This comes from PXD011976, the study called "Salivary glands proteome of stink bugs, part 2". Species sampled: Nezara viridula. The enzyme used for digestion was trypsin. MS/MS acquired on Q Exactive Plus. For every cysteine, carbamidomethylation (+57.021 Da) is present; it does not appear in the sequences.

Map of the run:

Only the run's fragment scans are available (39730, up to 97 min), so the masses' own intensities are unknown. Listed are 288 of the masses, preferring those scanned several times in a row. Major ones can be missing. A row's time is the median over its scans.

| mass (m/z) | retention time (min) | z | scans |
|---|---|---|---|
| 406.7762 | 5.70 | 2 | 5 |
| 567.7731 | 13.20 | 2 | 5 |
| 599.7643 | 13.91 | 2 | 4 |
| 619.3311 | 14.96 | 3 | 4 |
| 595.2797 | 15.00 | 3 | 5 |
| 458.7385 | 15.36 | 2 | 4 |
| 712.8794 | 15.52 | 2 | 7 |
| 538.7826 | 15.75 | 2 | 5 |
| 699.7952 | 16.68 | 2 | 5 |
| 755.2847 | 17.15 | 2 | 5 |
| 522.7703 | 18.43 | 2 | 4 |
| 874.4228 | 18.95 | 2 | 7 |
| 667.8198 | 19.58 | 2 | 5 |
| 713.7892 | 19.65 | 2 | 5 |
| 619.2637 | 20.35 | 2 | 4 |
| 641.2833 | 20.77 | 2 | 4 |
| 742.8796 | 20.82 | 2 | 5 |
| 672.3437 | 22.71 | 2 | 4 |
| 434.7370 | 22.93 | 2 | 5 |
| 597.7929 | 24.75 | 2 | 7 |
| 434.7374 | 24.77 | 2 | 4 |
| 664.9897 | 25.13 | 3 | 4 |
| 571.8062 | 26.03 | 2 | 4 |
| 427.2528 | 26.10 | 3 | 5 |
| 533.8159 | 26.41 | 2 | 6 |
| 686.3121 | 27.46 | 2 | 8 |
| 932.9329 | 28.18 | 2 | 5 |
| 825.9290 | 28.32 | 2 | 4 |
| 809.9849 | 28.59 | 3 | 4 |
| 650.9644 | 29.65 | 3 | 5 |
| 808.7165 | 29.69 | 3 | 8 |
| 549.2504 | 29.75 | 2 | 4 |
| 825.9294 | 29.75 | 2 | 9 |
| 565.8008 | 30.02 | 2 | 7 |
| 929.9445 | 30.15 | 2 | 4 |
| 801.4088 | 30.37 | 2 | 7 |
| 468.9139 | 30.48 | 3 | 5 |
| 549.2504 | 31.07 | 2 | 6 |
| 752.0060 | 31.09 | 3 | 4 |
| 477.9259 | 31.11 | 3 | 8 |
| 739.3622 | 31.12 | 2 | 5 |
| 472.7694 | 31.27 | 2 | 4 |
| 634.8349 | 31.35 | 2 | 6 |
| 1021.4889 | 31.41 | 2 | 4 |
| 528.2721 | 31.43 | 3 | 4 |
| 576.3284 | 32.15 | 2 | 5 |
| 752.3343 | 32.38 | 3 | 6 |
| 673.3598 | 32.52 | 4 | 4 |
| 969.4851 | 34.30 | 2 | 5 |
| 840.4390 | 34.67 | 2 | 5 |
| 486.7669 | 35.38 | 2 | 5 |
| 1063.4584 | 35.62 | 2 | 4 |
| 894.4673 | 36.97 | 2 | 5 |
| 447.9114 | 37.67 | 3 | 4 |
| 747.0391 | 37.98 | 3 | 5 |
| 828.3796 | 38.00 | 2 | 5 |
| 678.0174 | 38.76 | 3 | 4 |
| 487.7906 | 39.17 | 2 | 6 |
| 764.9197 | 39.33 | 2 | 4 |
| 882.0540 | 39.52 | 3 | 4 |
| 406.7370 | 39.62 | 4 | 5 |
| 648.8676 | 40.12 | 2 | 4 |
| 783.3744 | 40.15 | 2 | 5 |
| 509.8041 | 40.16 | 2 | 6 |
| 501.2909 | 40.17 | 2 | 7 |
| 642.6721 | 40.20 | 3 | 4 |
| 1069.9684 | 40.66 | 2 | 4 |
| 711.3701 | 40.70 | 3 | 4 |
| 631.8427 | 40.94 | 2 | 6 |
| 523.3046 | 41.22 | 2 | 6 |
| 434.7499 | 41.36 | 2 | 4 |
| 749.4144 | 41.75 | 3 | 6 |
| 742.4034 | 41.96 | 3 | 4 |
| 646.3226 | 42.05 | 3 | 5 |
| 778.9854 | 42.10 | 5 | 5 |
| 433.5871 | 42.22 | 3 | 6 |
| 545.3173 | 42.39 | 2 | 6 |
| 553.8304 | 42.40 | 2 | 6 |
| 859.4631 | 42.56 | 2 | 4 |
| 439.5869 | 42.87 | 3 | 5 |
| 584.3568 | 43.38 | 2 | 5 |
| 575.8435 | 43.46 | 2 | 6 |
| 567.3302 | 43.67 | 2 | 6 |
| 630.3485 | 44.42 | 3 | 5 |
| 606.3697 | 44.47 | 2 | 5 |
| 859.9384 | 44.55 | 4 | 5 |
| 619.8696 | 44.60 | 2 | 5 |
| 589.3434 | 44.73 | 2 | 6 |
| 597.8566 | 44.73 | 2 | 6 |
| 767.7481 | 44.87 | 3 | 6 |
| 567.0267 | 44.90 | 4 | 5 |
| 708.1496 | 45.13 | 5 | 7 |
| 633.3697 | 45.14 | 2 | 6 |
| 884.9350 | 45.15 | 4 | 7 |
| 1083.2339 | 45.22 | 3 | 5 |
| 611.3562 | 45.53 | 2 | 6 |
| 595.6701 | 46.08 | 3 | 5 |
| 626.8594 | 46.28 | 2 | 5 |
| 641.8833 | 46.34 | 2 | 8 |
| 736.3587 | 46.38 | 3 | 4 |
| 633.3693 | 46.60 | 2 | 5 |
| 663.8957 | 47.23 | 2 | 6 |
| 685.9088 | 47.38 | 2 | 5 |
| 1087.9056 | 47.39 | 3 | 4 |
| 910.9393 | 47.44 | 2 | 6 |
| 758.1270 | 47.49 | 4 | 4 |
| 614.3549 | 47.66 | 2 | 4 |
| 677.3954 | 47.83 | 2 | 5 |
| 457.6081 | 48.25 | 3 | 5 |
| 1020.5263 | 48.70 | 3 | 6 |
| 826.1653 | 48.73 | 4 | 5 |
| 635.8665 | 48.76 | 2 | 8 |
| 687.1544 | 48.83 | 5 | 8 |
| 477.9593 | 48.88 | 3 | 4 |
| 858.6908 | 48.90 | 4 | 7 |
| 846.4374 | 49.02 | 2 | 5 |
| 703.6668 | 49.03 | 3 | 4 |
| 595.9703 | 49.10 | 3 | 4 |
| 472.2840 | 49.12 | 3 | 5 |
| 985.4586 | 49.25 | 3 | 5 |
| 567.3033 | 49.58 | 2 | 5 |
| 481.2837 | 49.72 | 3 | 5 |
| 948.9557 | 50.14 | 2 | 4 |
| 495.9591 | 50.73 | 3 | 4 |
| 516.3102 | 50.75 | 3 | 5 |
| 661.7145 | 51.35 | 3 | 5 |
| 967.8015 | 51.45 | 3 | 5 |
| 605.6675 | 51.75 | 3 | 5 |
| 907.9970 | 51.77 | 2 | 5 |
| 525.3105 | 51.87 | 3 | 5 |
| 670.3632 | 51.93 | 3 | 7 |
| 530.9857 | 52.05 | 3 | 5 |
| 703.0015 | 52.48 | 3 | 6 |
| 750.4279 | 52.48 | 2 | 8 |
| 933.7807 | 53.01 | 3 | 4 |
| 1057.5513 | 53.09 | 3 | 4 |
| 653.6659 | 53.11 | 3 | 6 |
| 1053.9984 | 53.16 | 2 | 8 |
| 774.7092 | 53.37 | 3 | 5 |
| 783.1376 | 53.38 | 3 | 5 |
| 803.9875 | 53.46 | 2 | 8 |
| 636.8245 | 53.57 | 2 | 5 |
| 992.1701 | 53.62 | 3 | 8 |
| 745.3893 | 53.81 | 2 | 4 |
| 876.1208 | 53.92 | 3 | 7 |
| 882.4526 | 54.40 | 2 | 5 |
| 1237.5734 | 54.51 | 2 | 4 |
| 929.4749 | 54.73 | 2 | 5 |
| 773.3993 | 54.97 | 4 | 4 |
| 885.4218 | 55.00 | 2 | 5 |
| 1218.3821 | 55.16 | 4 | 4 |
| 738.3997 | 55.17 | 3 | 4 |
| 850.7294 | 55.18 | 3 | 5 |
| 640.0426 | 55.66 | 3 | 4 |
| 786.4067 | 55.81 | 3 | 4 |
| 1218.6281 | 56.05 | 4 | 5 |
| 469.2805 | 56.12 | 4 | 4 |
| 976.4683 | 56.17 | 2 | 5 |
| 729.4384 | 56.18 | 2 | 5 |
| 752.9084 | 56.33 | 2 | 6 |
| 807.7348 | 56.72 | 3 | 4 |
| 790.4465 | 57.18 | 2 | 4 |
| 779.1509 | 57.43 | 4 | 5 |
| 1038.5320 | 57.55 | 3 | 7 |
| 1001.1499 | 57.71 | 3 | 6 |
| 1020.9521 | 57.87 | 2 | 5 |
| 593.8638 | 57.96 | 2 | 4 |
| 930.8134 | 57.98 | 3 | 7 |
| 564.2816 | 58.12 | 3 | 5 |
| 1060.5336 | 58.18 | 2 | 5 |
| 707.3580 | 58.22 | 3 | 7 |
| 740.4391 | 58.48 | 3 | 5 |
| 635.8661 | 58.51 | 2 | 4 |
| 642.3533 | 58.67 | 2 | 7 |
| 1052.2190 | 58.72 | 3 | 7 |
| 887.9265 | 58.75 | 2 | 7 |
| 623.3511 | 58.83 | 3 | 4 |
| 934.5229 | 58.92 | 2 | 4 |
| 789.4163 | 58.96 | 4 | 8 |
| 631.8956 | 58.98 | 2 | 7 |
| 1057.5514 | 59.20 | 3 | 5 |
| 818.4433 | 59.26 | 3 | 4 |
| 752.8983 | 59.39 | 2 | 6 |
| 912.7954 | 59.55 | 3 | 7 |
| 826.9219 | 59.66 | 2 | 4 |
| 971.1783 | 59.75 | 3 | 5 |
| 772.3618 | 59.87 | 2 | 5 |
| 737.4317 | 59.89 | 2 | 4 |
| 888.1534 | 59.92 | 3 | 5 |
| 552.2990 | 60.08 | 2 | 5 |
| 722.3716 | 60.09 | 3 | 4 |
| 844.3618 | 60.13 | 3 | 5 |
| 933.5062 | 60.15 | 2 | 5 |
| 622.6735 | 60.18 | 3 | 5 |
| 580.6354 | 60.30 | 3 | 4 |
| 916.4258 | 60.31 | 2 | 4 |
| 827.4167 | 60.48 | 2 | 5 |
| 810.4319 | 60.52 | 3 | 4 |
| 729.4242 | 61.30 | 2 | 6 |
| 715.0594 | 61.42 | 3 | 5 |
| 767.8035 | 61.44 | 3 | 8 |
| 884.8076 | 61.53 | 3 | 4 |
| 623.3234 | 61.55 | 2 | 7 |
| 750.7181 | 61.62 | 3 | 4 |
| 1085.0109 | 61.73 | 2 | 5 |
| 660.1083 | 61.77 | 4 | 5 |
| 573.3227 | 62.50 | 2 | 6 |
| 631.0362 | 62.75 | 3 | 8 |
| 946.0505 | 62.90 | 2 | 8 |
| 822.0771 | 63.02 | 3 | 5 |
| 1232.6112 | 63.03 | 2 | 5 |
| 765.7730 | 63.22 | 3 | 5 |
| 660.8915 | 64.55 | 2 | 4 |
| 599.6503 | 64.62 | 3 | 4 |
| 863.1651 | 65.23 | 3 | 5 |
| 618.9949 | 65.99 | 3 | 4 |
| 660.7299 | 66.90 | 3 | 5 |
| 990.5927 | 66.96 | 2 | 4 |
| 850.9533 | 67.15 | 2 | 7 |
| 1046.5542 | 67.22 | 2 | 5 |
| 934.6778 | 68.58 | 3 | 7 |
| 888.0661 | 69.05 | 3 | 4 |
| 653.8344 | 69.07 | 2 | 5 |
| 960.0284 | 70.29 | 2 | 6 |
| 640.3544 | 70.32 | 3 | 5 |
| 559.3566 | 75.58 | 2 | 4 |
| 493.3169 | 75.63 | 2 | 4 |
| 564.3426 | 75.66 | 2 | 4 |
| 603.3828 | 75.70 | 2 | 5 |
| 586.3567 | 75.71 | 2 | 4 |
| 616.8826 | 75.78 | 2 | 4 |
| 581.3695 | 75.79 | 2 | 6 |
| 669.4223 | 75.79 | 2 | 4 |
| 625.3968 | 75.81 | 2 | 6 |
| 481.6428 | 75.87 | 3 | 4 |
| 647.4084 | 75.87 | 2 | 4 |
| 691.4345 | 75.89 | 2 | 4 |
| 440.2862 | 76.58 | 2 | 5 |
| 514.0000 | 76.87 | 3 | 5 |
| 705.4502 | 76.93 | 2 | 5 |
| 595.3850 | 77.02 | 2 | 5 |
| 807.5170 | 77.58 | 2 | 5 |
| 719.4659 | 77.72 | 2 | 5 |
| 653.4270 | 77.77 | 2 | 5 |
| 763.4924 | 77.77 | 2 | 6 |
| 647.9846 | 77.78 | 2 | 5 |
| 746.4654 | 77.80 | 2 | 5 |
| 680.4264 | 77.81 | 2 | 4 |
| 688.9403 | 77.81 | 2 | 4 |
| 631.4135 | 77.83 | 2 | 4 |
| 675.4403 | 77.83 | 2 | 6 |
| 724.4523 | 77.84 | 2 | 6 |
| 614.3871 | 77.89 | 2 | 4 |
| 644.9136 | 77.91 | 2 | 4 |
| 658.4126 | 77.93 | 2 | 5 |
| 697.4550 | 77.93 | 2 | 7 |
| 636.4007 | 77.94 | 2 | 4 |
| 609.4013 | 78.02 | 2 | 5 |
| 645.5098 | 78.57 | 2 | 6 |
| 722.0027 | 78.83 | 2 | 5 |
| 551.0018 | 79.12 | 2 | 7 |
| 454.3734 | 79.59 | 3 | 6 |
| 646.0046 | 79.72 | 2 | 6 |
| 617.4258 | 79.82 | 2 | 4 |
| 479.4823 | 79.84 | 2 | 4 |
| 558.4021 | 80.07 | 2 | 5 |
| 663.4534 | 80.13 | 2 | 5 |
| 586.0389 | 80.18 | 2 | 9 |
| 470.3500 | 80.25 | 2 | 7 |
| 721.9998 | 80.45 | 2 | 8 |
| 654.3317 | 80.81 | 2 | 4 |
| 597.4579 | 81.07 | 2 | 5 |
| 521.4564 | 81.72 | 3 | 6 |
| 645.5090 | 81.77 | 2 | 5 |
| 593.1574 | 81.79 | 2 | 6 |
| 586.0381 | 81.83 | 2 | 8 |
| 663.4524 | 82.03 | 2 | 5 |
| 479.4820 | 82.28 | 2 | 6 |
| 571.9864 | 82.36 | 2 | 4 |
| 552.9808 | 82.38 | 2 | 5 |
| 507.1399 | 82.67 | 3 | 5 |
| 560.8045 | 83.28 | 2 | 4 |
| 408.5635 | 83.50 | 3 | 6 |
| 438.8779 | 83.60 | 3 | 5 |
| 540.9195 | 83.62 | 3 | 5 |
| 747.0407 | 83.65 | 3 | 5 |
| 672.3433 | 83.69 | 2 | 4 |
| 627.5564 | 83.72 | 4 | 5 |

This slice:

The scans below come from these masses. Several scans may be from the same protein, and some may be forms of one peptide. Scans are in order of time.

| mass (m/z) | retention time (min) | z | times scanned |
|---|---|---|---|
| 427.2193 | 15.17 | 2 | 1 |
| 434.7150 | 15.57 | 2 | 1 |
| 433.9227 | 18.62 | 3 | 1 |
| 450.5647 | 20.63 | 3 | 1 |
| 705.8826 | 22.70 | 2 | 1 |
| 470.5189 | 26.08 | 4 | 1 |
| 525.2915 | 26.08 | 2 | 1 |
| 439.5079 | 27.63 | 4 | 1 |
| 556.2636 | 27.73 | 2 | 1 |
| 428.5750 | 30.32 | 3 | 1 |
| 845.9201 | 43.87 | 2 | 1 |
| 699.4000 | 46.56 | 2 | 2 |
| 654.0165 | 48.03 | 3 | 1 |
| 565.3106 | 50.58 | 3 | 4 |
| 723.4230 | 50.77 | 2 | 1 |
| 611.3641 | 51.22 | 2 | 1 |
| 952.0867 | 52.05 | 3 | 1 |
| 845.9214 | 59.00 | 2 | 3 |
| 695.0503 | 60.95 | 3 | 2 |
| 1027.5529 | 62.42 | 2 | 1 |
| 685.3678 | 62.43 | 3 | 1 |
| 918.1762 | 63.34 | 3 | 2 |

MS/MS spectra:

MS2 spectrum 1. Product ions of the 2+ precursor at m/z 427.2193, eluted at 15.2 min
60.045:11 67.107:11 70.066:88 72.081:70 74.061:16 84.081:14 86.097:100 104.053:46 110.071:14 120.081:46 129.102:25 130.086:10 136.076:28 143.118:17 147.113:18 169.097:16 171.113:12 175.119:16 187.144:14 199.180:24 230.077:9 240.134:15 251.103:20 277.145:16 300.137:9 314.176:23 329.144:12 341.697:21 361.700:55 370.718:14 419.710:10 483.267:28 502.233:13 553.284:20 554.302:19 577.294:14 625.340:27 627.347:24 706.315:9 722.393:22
Best candidate: MPAAPNPR (prob. 99%)
Peak annotations: y1 at 175.119, y4 at 483.267, y5 at 554.302, y6 at 625.340, y7 at 722.393, y7 2+ at 361.700, b3 at 300.137, internal PAA at 240.134, Imm-P at 70.066, Imm-M at 104.053

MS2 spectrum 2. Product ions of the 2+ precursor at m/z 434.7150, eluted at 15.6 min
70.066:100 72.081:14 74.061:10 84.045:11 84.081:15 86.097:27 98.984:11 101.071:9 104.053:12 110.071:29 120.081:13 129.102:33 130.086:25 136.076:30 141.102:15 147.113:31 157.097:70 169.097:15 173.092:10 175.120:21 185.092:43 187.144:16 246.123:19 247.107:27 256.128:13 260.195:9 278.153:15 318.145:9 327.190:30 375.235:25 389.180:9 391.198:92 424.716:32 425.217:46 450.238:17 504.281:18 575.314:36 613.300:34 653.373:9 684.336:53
Best candidate: SPAYTAMK (prob. 99%)
Peak annotations: y1 at 147.113, y2 at 278.153, y4 at 450.238, y5 at 613.300, y6 at 684.336, y7 2+ at 391.198, b2 at 185.092, b3 at 256.128, y1-H2O at 129.102, y1-NH3 at 130.086, a2 at 157.097, internal PA-CO at 141.102, internal PA at 169.097, internal TA at 173.092, Imm-P at 70.066, Imm-T at 74.061, Imm-K-NH3 at 84.081, Imm-M at 104.053, Imm-Y at 136.076

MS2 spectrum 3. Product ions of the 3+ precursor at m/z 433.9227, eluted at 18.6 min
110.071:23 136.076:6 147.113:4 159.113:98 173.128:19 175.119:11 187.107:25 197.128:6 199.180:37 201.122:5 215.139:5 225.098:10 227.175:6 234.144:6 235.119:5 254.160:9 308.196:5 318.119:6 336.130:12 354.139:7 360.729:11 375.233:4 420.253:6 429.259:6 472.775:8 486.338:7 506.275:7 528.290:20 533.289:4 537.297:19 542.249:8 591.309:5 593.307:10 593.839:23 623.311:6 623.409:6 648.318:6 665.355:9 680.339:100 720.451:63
Best candidate: IIESHPHLVVR (prob. 99%)
Peak annotations: y1 at 175.119, y4 at 486.338, y6 at 720.451, y6 2+ at 360.729, y7 2+ at 429.259, y8 2+ at 472.775, y9 2+ at 537.297, y10 2+ at 593.839, b2 at 227.175, y9-H2O 2+ at 528.290, a2 at 199.180, internal ESH-H2O at 336.130, internal ESH at 354.139, Imm-H at 110.071

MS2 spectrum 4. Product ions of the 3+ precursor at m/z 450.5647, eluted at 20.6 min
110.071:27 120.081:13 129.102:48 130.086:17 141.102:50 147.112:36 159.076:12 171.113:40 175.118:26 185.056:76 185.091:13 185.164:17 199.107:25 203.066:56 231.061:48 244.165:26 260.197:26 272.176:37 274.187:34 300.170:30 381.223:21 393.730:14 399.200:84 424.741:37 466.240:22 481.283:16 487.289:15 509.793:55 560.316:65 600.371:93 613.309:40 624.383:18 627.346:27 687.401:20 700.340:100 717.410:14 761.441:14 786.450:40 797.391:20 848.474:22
Best candidate: DDTGLSHNLHLK (prob. 99%)
Peak annotations: y1 at 147.112, y2 at 260.197, y5 at 624.383, y6 at 761.441, y6 2+ at 381.223, y7 at 848.474, y7 2+ at 424.741, y8 2+ at 481.283, y9 2+ at 509.793, y10 2+ at 560.316, b2 at 231.061, y1-H2O at 129.102, y1-NH3 at 130.086, a2 at 203.066, Imm-H at 110.071
Another precursor seems to contribute: TPSFQYR (2+, m/z 449.72): y1 at 175.118, b2 at 199.107, y3 at 466.240, y4 at 613.309, y5 at 700.340, y6 at 797.391

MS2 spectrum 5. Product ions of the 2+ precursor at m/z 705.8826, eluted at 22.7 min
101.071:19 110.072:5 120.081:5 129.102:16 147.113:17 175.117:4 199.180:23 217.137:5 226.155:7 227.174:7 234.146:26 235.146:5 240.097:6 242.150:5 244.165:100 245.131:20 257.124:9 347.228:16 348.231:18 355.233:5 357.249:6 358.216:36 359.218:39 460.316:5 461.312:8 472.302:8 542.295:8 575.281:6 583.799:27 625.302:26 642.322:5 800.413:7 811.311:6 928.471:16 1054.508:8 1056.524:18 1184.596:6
Best candidate: LLQQQEENAIPK (prob. 99%)
Peak annotations: y1 at 147.113, y2 at 244.165, y3 at 357.249, y7 at 800.413, y8 at 928.471, y9 at 1056.524, y10 at 1184.596, b2 at 227.174, b3 at 355.233, b9 at 1054.508, y1-H2O at 129.102, y2-H2O at 226.155, y10-H2O 2+ at 583.799, a2 at 199.180, internal LQ at 242.150, internal QQ at 257.124, Imm-Q at 101.071

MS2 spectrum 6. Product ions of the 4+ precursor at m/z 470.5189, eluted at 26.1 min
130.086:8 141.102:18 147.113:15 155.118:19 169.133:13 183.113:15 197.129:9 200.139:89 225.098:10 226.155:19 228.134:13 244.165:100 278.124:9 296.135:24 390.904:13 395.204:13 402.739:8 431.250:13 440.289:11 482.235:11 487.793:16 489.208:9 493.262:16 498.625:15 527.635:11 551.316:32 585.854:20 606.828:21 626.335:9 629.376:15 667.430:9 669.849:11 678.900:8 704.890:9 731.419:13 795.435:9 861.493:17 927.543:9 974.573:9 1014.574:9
Best candidate: NIASHVSPVIGHVQPVPK (prob. 99%)
Peak annotations: y1 at 147.113, y2 at 244.165, y4 at 440.289, y7 2+ at 402.739, y8 at 861.493, y8 2+ at 431.250, y9 at 974.573, y9 2+ at 487.793, y11 2+ at 585.854, y11 3+ at 390.904, y12 2+ at 629.376, y13 2+ at 678.900, y14 3+ at 498.625, y15 3+ at 527.635, y16 3+ at 551.316, b2 at 228.134, b12 2+ at 606.828, y1-NH3 at 130.086, y2-H2O at 226.155, a2 at 200.139, internal PV-CO at 169.133, internal PV at 197.129, internal SH at 225.098, internal ASH-H2O at 278.124, internal ASH at 296.135, internal ASHV at 395.204

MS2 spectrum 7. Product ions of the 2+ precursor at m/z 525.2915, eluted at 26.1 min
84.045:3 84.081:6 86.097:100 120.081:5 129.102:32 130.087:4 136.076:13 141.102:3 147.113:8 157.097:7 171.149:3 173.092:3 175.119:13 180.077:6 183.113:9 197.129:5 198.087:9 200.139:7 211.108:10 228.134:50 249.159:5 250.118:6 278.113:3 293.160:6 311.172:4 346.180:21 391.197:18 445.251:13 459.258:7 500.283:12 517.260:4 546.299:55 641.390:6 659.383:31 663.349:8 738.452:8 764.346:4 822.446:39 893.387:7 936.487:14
Best candidate: INYLTVGNR (prob. 99%)
Peak annotations: y1 at 175.119, y3 at 346.180, y4 at 445.251, y5 at 546.299, y6 at 659.383, y7 at 822.446, y8 at 936.487, b2 at 228.134, b3 at 391.197, b2-NH3 at 211.108, a2 at 200.139, internal VG-CO at 129.102, internal VG at 157.097, internal NY-CO at 250.118, internal NY at 278.113, Imm-L/I at 86.097, Imm-Y at 136.076

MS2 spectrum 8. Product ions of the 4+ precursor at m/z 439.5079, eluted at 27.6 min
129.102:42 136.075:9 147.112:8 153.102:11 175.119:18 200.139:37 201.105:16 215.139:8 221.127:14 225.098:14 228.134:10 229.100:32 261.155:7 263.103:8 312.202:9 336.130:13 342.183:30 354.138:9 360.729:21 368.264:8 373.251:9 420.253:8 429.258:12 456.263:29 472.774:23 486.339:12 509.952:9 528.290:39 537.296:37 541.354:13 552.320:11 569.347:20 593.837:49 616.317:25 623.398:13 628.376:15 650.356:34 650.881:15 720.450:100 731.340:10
Relative to scan 3, this peptide measures about 455.26 Da heavier. The peaks in common include that scan's y1, y4, y6, y6 2+, y7 2+, y8 2+, y9 2+ and y10 2+.
Best candidate: KVPMIIESHPHLVVR (prob. 99%)
Peak annotations: y1 at 175.119, y3 at 373.251, y4 at 486.339, y5 at 623.398, y5 2+ at 312.202, y6 at 720.450, y6 2+ at 360.729, y7 2+ at 429.258, y8 2+ at 472.774, y9 2+ at 537.296, y10 2+ at 593.837, y13 3+ at 509.952, b4 at 456.263, b5 at 569.347, y9-H2O 2+ at 528.290, b5-NH3 at 552.320, a5 at 541.354, internal PM-CO at 201.105, internal SH at 225.098, internal PM at 229.100, internal ESH-H2O at 336.130, internal PMI at 342.183, internal ESH at 354.138

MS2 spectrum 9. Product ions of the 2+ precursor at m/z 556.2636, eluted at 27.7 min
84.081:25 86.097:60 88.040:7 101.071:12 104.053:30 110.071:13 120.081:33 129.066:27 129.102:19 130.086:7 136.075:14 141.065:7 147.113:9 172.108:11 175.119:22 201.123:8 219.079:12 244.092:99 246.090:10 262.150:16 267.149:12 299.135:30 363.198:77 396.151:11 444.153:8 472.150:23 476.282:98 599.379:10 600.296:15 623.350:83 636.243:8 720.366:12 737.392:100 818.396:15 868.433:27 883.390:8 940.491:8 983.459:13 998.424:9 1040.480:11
Best candidate: AGDMNFITSR (prob. 99%)
Peak annotations: y1 at 175.119, y2 at 262.150, y3 at 363.198, y4 at 476.282, y5 at 623.350, y6 at 737.392, y7 at 868.433, y8 at 983.459, y9 at 1040.480, b2 at 129.066, b3 at 244.092, b6 at 636.243, y6-NH3 at 720.366, b5-NH3 at 472.150, a2 at 101.071, internal MN at 246.090, Imm-L/I at 86.097, Imm-D at 88.040, Imm-M at 104.053, Imm-F at 120.081

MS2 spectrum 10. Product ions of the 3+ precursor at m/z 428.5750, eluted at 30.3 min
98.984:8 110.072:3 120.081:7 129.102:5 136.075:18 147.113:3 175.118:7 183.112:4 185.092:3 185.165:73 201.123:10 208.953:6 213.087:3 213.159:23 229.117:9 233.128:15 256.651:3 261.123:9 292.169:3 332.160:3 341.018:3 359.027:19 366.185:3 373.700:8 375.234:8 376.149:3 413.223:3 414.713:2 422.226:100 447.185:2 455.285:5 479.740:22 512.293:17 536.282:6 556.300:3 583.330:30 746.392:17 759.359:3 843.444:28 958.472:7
Best candidate: LVIDPYAHSLR (prob. 99%)
Peak annotations: y1 at 175.118, y3 at 375.234, y4 at 512.293, y4 2+ at 256.651, y5 at 583.330, y5 2+ at 292.169, y6 at 746.392, y6 2+ at 373.700, y7 at 843.444, y7 2+ at 422.226, y8 at 958.472, y8 2+ at 479.740, y9 2+ at 536.282, b2 at 213.159, y7-H2O 2+ at 413.223, a2 at 185.165, internal SL-H2O at 183.112, internal DP-CO at 185.092, internal SL at 201.123, internal DP at 213.087, internal ID at 229.117, internal PY-CO at 233.128, internal PY at 261.123, internal PYA at 332.160, internal DPY at 376.149, internal DPYA at 447.185, Imm-H at 110.072, Imm-Y at 136.075

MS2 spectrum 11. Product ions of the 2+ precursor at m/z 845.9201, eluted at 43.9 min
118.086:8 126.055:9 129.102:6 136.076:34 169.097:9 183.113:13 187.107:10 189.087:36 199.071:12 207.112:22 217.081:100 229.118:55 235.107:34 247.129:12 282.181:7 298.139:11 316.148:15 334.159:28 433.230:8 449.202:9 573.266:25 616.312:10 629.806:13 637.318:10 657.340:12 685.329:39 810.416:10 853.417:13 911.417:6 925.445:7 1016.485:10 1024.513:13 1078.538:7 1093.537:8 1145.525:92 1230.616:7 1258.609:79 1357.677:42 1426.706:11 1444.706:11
Best candidate: YAVDVHPAYEIVSEV (prob. 99%)
Peak annotations: y1 at 118.086, y2 at 247.129, y3 at 334.159, y4 at 433.230, b2 at 235.107, b4 at 449.202, b6 at 685.329, b8 at 853.417, b9 at 1016.485, b10 at 1145.525, b10 2+ at 573.266, b11 at 1258.609, b11 2+ at 629.806, b12 at 1357.677, b13 at 1444.706, y2-H2O at 229.118, y3-H2O at 316.148, y6-H2O at 657.340, b13-H2O at 1426.706, a2 at 207.112, a11 at 1230.616, internal PA at 169.097, internal VS at 187.107, internal SE-CO at 189.087, internal SE-H2O at 199.071, internal SE at 217.081, Imm-Y at 136.076

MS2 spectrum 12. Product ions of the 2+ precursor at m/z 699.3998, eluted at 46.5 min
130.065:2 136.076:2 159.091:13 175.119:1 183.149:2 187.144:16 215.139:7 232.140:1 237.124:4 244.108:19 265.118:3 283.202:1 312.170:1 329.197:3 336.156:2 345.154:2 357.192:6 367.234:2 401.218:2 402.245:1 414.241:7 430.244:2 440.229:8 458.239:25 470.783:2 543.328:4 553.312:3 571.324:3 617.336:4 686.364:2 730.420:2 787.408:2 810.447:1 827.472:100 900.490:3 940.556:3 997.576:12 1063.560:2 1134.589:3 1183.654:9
Best candidate: TIWGIPITNAVGR (prob. 99%)
Peak annotations: y1 at 175.119, y2 at 232.140, y4 at 402.245, y6 at 617.336, y7 at 730.420, y8 at 827.472, y8 2+ at 414.241, y9 at 940.556, y9 2+ at 470.783, y10 at 997.576, y11 at 1183.654, b2 at 215.139, b3 at 401.218, b4 at 458.239, b5 at 571.324, y8-NH3 at 810.447, b4-H2O at 440.229, b5-H2O at 553.312, a2 at 187.144, a4 at 430.244, a5 at 543.328, internal WG at 244.108, internal IWG at 357.192, Imm-W at 159.091
Another precursor seems to contribute: TYAYLTPDLWR (2+, m/z 699.86): b2 at 265.118, b3 at 336.156, y5 at 686.364, y6 at 787.408, y7 at 900.490, y8 at 1063.560, y9 at 1134.589

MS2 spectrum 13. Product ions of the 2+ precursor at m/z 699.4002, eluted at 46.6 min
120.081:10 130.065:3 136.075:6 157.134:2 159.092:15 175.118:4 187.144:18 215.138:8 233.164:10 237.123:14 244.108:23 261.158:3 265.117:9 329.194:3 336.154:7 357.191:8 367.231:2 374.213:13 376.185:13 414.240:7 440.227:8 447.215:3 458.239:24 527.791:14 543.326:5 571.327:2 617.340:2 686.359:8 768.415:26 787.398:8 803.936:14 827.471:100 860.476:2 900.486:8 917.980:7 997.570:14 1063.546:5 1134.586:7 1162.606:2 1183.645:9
The same precursor as scan 12 and at about the same time. Recurring here: that scan's b4, b5, y1, y6, y8, y8 2+, y10 and y11.
Best candidate: TIWGIPITNAVGR (prob. 99%)
Peak annotations: y1 at 175.118, y6 at 617.340, y8 at 827.471, y8 2+ at 414.240, y10 at 997.570, y11 at 1183.645, b2 at 215.138, b4 at 458.239, b5 at 571.327, b4-H2O at 440.227, a2 at 187.144, a5 at 543.326, internal WG at 244.108, internal IWG at 357.191, Imm-W at 159.092
Another precursor seems to contribute: TYAYLTPDLWR (2+, m/z 699.86): b2 at 265.117, b3 at 336.154, y5 at 686.359, y7 at 900.486, y9 at 1134.586

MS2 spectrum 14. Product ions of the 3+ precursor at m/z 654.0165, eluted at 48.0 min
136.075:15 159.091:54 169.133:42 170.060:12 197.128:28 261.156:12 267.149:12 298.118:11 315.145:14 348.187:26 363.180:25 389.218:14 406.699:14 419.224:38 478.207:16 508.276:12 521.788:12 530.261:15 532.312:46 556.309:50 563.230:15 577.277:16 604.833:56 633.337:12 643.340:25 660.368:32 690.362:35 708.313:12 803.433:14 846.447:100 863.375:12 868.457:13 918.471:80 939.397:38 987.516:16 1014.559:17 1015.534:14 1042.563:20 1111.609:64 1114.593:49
Best candidate: KPYPFGIDPVWQLASNK (prob. 99%)
Peak annotations: y2 at 261.156, y3 at 348.187, y4 at 419.224, y5 at 532.312, y6 at 660.368, y7 at 846.447, y9 at 1042.563, y9 2+ at 521.788, b3 at 389.218, b5 at 633.337, b6 at 690.362, b7 at 803.433, b8 at 918.471, b9 at 1015.534, b10 at 1114.593, y6-NH3 at 643.340, internal PV-CO at 169.133, internal PV at 197.128, internal WQ at 315.145, internal PFGID at 530.261, Imm-Y at 136.075, Imm-W at 159.091

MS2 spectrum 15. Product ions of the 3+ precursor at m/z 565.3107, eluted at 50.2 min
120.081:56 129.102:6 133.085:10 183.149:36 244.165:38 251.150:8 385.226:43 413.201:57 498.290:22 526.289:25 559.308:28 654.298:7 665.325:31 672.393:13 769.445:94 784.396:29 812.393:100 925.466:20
Best candidate: LHGIEDFLPISDIPK (prob. 99%)
Peak annotations: y2 at 244.165, y5 at 559.308, y6 at 672.393, y7 at 769.445, y7 2+ at 385.226, b2 at 251.150, b6 at 665.325, b7 at 812.393, y1-H2O at 129.102, a7 at 784.396, internal PISD at 413.201, internal PISDI at 526.289, Imm-F at 120.081

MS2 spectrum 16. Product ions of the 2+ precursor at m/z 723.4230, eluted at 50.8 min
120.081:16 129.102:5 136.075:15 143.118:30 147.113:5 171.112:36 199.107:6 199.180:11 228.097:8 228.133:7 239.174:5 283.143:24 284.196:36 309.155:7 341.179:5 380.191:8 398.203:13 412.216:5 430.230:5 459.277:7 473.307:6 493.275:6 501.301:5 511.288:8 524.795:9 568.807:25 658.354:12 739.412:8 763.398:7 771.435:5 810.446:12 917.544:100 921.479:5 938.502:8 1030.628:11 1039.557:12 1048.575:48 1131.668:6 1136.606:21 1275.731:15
Best candidate: AVGSTIPSFLNVIK (prob. 99%)
Peak annotations: y1 at 147.113, y4 at 473.307, y8 at 917.544, y8 2+ at 459.277, y9 at 1030.628, y10 at 1131.668, y12 at 1275.731, b2 at 171.112, b3 at 228.133, y1-H2O at 129.102, b5-H2O at 398.203, b6-H2O at 511.288, a2 at 143.118, internal PSFLNV at 658.354, Imm-F at 120.081

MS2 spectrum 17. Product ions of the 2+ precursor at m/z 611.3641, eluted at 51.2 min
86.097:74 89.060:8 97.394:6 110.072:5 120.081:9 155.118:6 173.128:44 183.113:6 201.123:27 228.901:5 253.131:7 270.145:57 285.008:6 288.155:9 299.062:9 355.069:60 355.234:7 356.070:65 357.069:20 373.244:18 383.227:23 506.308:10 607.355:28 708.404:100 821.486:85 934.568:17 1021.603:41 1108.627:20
Best candidate: LSSIITTFLAR (prob. 99%)
Peak annotations: y4 at 506.308, y5 at 607.355, y6 at 708.404, y7 at 821.486, y8 at 934.568, y9 at 1021.603, y10 at 1108.627, b2 at 201.123, b3 at 288.155, b2-H2O at 183.113, b3-H2O at 270.145, b4-H2O at 383.227, a2 at 173.128, Imm-L/I at 86.097, Imm-F at 120.081

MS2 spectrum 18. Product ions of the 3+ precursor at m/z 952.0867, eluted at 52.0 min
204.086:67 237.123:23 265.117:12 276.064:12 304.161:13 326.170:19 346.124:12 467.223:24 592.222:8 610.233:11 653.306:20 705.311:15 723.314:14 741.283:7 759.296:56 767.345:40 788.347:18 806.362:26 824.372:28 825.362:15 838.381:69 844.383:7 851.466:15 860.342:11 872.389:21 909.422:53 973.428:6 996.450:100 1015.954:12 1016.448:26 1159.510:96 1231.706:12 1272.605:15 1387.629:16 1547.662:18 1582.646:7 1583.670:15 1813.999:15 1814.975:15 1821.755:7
Best candidate: TYTDELTPIDSACDIYSAANWYER (prob. 99%)
Peak annotations: y2 at 304.161, y3 at 467.223, y4 at 653.306, y5 at 767.345, y6 at 838.381, y7 at 909.422, y8 at 996.450, y9 at 1159.510, y10 at 1272.605, y11 at 1387.629, y12 at 1547.662, y17 2+ at 1015.954, b2 at 265.117, b5 at 610.233, b6 at 723.314, b7 at 824.372, b14 at 1582.646, b5-H2O at 592.222, b6-H2O at 705.311, b7-H2O at 806.362, a2 at 237.123, internal CD at 276.064, internal PID at 326.170, internal TDE at 346.124, y17 2+ M+1 at 1016.448

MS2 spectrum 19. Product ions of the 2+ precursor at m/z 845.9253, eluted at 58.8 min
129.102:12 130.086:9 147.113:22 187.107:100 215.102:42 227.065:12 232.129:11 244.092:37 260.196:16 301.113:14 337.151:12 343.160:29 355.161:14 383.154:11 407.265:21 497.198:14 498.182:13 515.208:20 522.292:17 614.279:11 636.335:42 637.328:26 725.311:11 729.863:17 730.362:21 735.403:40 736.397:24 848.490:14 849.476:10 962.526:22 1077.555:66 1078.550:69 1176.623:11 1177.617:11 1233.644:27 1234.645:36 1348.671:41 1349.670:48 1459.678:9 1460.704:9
Best candidate: none found
Seems to contain ions of: DVQDGVDNLVNDFLK (2+, m/z 845.92): y1 at 147.113, b2 at 215.102, y2 at 260.196, b3 at 343.160, y3 at 407.265, b5 at 515.208, y4 at 522.292, b6 at 614.279, y5 at 636.335, y6 at 735.403, y7 at 848.490, y8 at 962.526, y9 at 1077.555, y10 at 1176.623, y11 at 1233.644, y12 at 1348.671

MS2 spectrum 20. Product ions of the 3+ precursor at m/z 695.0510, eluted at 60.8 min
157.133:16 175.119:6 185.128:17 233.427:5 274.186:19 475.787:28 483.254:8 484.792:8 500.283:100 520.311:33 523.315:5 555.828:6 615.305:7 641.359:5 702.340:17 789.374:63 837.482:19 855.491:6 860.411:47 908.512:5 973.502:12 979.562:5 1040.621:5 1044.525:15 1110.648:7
Best candidate: LAGSGALALTLAALASSDPEVR (prob. 99%)
Peak annotations: y1 at 175.119, y2 at 274.186, y4 at 500.283, y5 at 615.305, y6 at 702.340, y7 at 789.374, y8 at 860.411, y9 at 973.502, y10 at 1044.525, b2 at 185.128, b8 at 641.359, b10 at 855.491, b13 at 1110.648, y4-NH3 at 483.254, b10-H2O at 837.482, a2 at 157.133

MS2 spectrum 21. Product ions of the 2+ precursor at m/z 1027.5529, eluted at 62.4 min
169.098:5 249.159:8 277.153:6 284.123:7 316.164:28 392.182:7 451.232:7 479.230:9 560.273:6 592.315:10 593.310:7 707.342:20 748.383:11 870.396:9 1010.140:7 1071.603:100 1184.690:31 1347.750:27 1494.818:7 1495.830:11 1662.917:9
Best candidate: IYDPAFYLPLLSQVASEK (prob. 90%)
Peak annotations: y7 at 748.383, y10 at 1071.603, y11 at 1184.690, y12 at 1347.750, y13 at 1494.818, y15 at 1662.917, b2 at 277.153, b3 at 392.182, b5 at 560.273, b6 at 707.342, b7 at 870.396, a2 at 249.159, internal PA at 169.098, internal DPA at 284.123, internal PAF at 316.164, internal PAFY at 479.230, internal PAFYL at 592.315, y13 M+1 at 1495.830

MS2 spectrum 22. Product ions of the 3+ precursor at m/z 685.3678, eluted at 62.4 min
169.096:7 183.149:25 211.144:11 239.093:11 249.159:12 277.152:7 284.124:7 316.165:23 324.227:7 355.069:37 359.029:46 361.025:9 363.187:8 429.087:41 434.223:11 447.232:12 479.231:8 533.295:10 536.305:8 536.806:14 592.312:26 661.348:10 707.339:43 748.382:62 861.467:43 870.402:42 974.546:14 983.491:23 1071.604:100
Same neutral mass as scan 21, in a different charge state and at about the same time. The peaks in common include scan 21's b2, b6, b7, y7 and y10.
Best candidate: IYDPAFYLPLLSQVASEK (prob. 99%)
Peak annotations: y3 at 363.187, y4 at 434.223, y5 at 533.295, y6 at 661.348, y7 at 748.382, y8 at 861.467, y9 at 974.546, y10 at 1071.604, y10 2+ at 536.305, b2 at 277.152, b6 at 707.339, b7 at 870.402, b8 at 983.491, a2 at 249.159, internal PA at 169.096, internal LP-CO at 183.149, internal LP at 211.144, internal DPA at 284.124, internal PAF at 316.165, internal LPL at 324.227, internal PAFY at 479.231, internal PAFYL at 592.312

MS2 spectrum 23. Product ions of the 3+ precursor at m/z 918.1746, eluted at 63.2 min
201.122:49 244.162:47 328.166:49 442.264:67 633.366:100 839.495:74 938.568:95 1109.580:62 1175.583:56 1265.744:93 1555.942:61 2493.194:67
Best candidate: LSTSLYFPHTLNIPMVVGNLIPTPK (prob. 90%)
Peak annotations: y2 at 244.162, y4 at 442.264, y8 at 839.495, y9 at 938.568, y12 at 1265.744, y12 2+ at 633.366, b2 at 201.122, internal PMV at 328.166

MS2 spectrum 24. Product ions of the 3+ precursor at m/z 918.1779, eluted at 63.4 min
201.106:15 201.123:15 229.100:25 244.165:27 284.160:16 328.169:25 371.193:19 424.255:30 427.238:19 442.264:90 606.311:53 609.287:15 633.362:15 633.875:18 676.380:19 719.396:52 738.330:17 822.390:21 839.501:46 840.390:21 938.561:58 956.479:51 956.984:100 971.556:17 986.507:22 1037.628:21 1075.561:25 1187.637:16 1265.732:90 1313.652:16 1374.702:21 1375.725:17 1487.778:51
The same precursor as scan 23 and at about the same time. Recurring here: that scan's b2, y2, y4, y8, y9, y12 and y12 2+.
Best candidate: LSTSLYFPHTLNIPMVVGNLIPTPK (prob. 90%)
Peak annotations: y2 at 244.165, y4 at 442.264, y8 at 839.501, y9 at 938.561, y10 at 1037.628, y12 at 1265.732, y12 2+ at 633.362, b2 at 201.123, b12 at 1374.702, b13 at 1487.778, y4-H2O at 424.255, b3-H2O at 284.160, b4-H2O at 371.193, internal PM-CO at 201.106, internal PM at 229.100, internal PMV at 328.169, internal PMVV at 427.238

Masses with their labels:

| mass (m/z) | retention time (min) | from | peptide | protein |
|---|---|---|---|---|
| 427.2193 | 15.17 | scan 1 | MPAAPNPR | V-type proton ATPase subunit a (A0A9P0HCZ7) |
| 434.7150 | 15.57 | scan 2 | SPAYTAMK | Uncharacterized protein (A0A9P0MP64) |
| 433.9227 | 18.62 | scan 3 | IIESHPHLVVR | Uncharacterized protein (A0A9P0MP64) |
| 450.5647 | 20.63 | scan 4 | DDTGLSHNLHLK | Uncharacterized protein (A0A9P0MP64) |
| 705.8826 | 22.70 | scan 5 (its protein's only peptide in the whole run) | LLQQQEENAIPK | Uncharacterized protein (A0A9P0MUB4) (rests on one peptide) |
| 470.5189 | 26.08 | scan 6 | NIASHVSPVIGHVQPVPK | Uncharacterized protein (A0A9P0MP64) |
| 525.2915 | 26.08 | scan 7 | INYLTVGNR | Uncharacterized protein (A0A9P0MP64) |
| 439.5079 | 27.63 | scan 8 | KVPMIIESHPHLVVR | Uncharacterized protein (A0A9P0MP64) |
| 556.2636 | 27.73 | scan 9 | AGDMNFITSR | Uncharacterized protein (A0A9P0MP64) |
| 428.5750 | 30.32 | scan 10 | LVIDPYAHSLR | Uncharacterized protein (A0A9P0MP64) |
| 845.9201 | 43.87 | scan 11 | YAVDVHPAYEIVSEV | Uncharacterized protein (A0A9P0MP64) |
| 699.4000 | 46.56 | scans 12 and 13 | TIWGIPITNAVGR | Uncharacterized protein (A0A9P0MP64) |
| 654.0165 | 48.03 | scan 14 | KPYPFGIDPVWQLASNK | V-type proton ATPase subunit a (A0A9P0HCZ7) |
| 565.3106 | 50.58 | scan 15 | LHGIEDFLPISDIPK | Cytokine-like nuclear factor N-PAC (A0A9P0E7E2) |
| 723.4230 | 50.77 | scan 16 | AVGSTIPSFLNVIK | V-type proton ATPase subunit a (A0A9P0HCZ7) |
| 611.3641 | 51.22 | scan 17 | LSSIITTFLAR | Nucleolar pre-ribosomal-associated protein 1 (A0A9P0HQQ7) |
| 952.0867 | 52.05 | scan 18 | TYTDELTPIDSACDIYSAANWYER | NADH dehydrogenase [ubiquinone] iron-sulfur protein 3, mitochondrial (A0A9P0MIA1) |
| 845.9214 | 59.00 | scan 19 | not assigned | - |
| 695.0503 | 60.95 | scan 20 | LAGSGALALTLAALASSDPEVR | Nucleolar pre-ribosomal-associated protein 1 (A0A9P0HQQ7) |
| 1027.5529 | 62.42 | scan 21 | IYDPAFYLPLLSQVASEK | Nucleolar pre-ribosomal-associated protein 1 (A0A9P0HQQ7) |
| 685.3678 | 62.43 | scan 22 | IYDPAFYLPLLSQVASEK | Nucleolar pre-ribosomal-associated protein 1 (A0A9P0HQQ7) |
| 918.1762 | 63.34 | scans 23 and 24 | LSTSLYFPHTLNIPMVVGNLIPTPK | Uncharacterized protein (A0A9P0MP64) |

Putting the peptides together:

- Scans 1, 14 and 16: 3 peptides of V-type proton ATPase subunit a (NEZAVI_LOCUS9107, A0A9P0HCZ7). These scans cover residues 85-92, 345-358 and 508-524 of its 850 residues.
- Scans 2, 3, 4, 6, 7, 8, 9, 10, 11, 12, 13, 23 and 24: 11 peptides of Uncharacterized protein (NEZAVI_LOCUS11039, A0A9P0MP64). These scans cover residues 3575-3617, 3627-3649, 3822-3853, 3867-3878 and 3921-3946 of its 3951 residues.
- Scans 17, 20, 21 and 22: 3 peptides of Nucleolar pre-ribosomal-associated protein 1 (NEZAVI_LOCUS14109, A0A9P0HQQ7). These scans cover residues 1378-1395, 1401-1422 and 1467-1477 of its 1629 residues.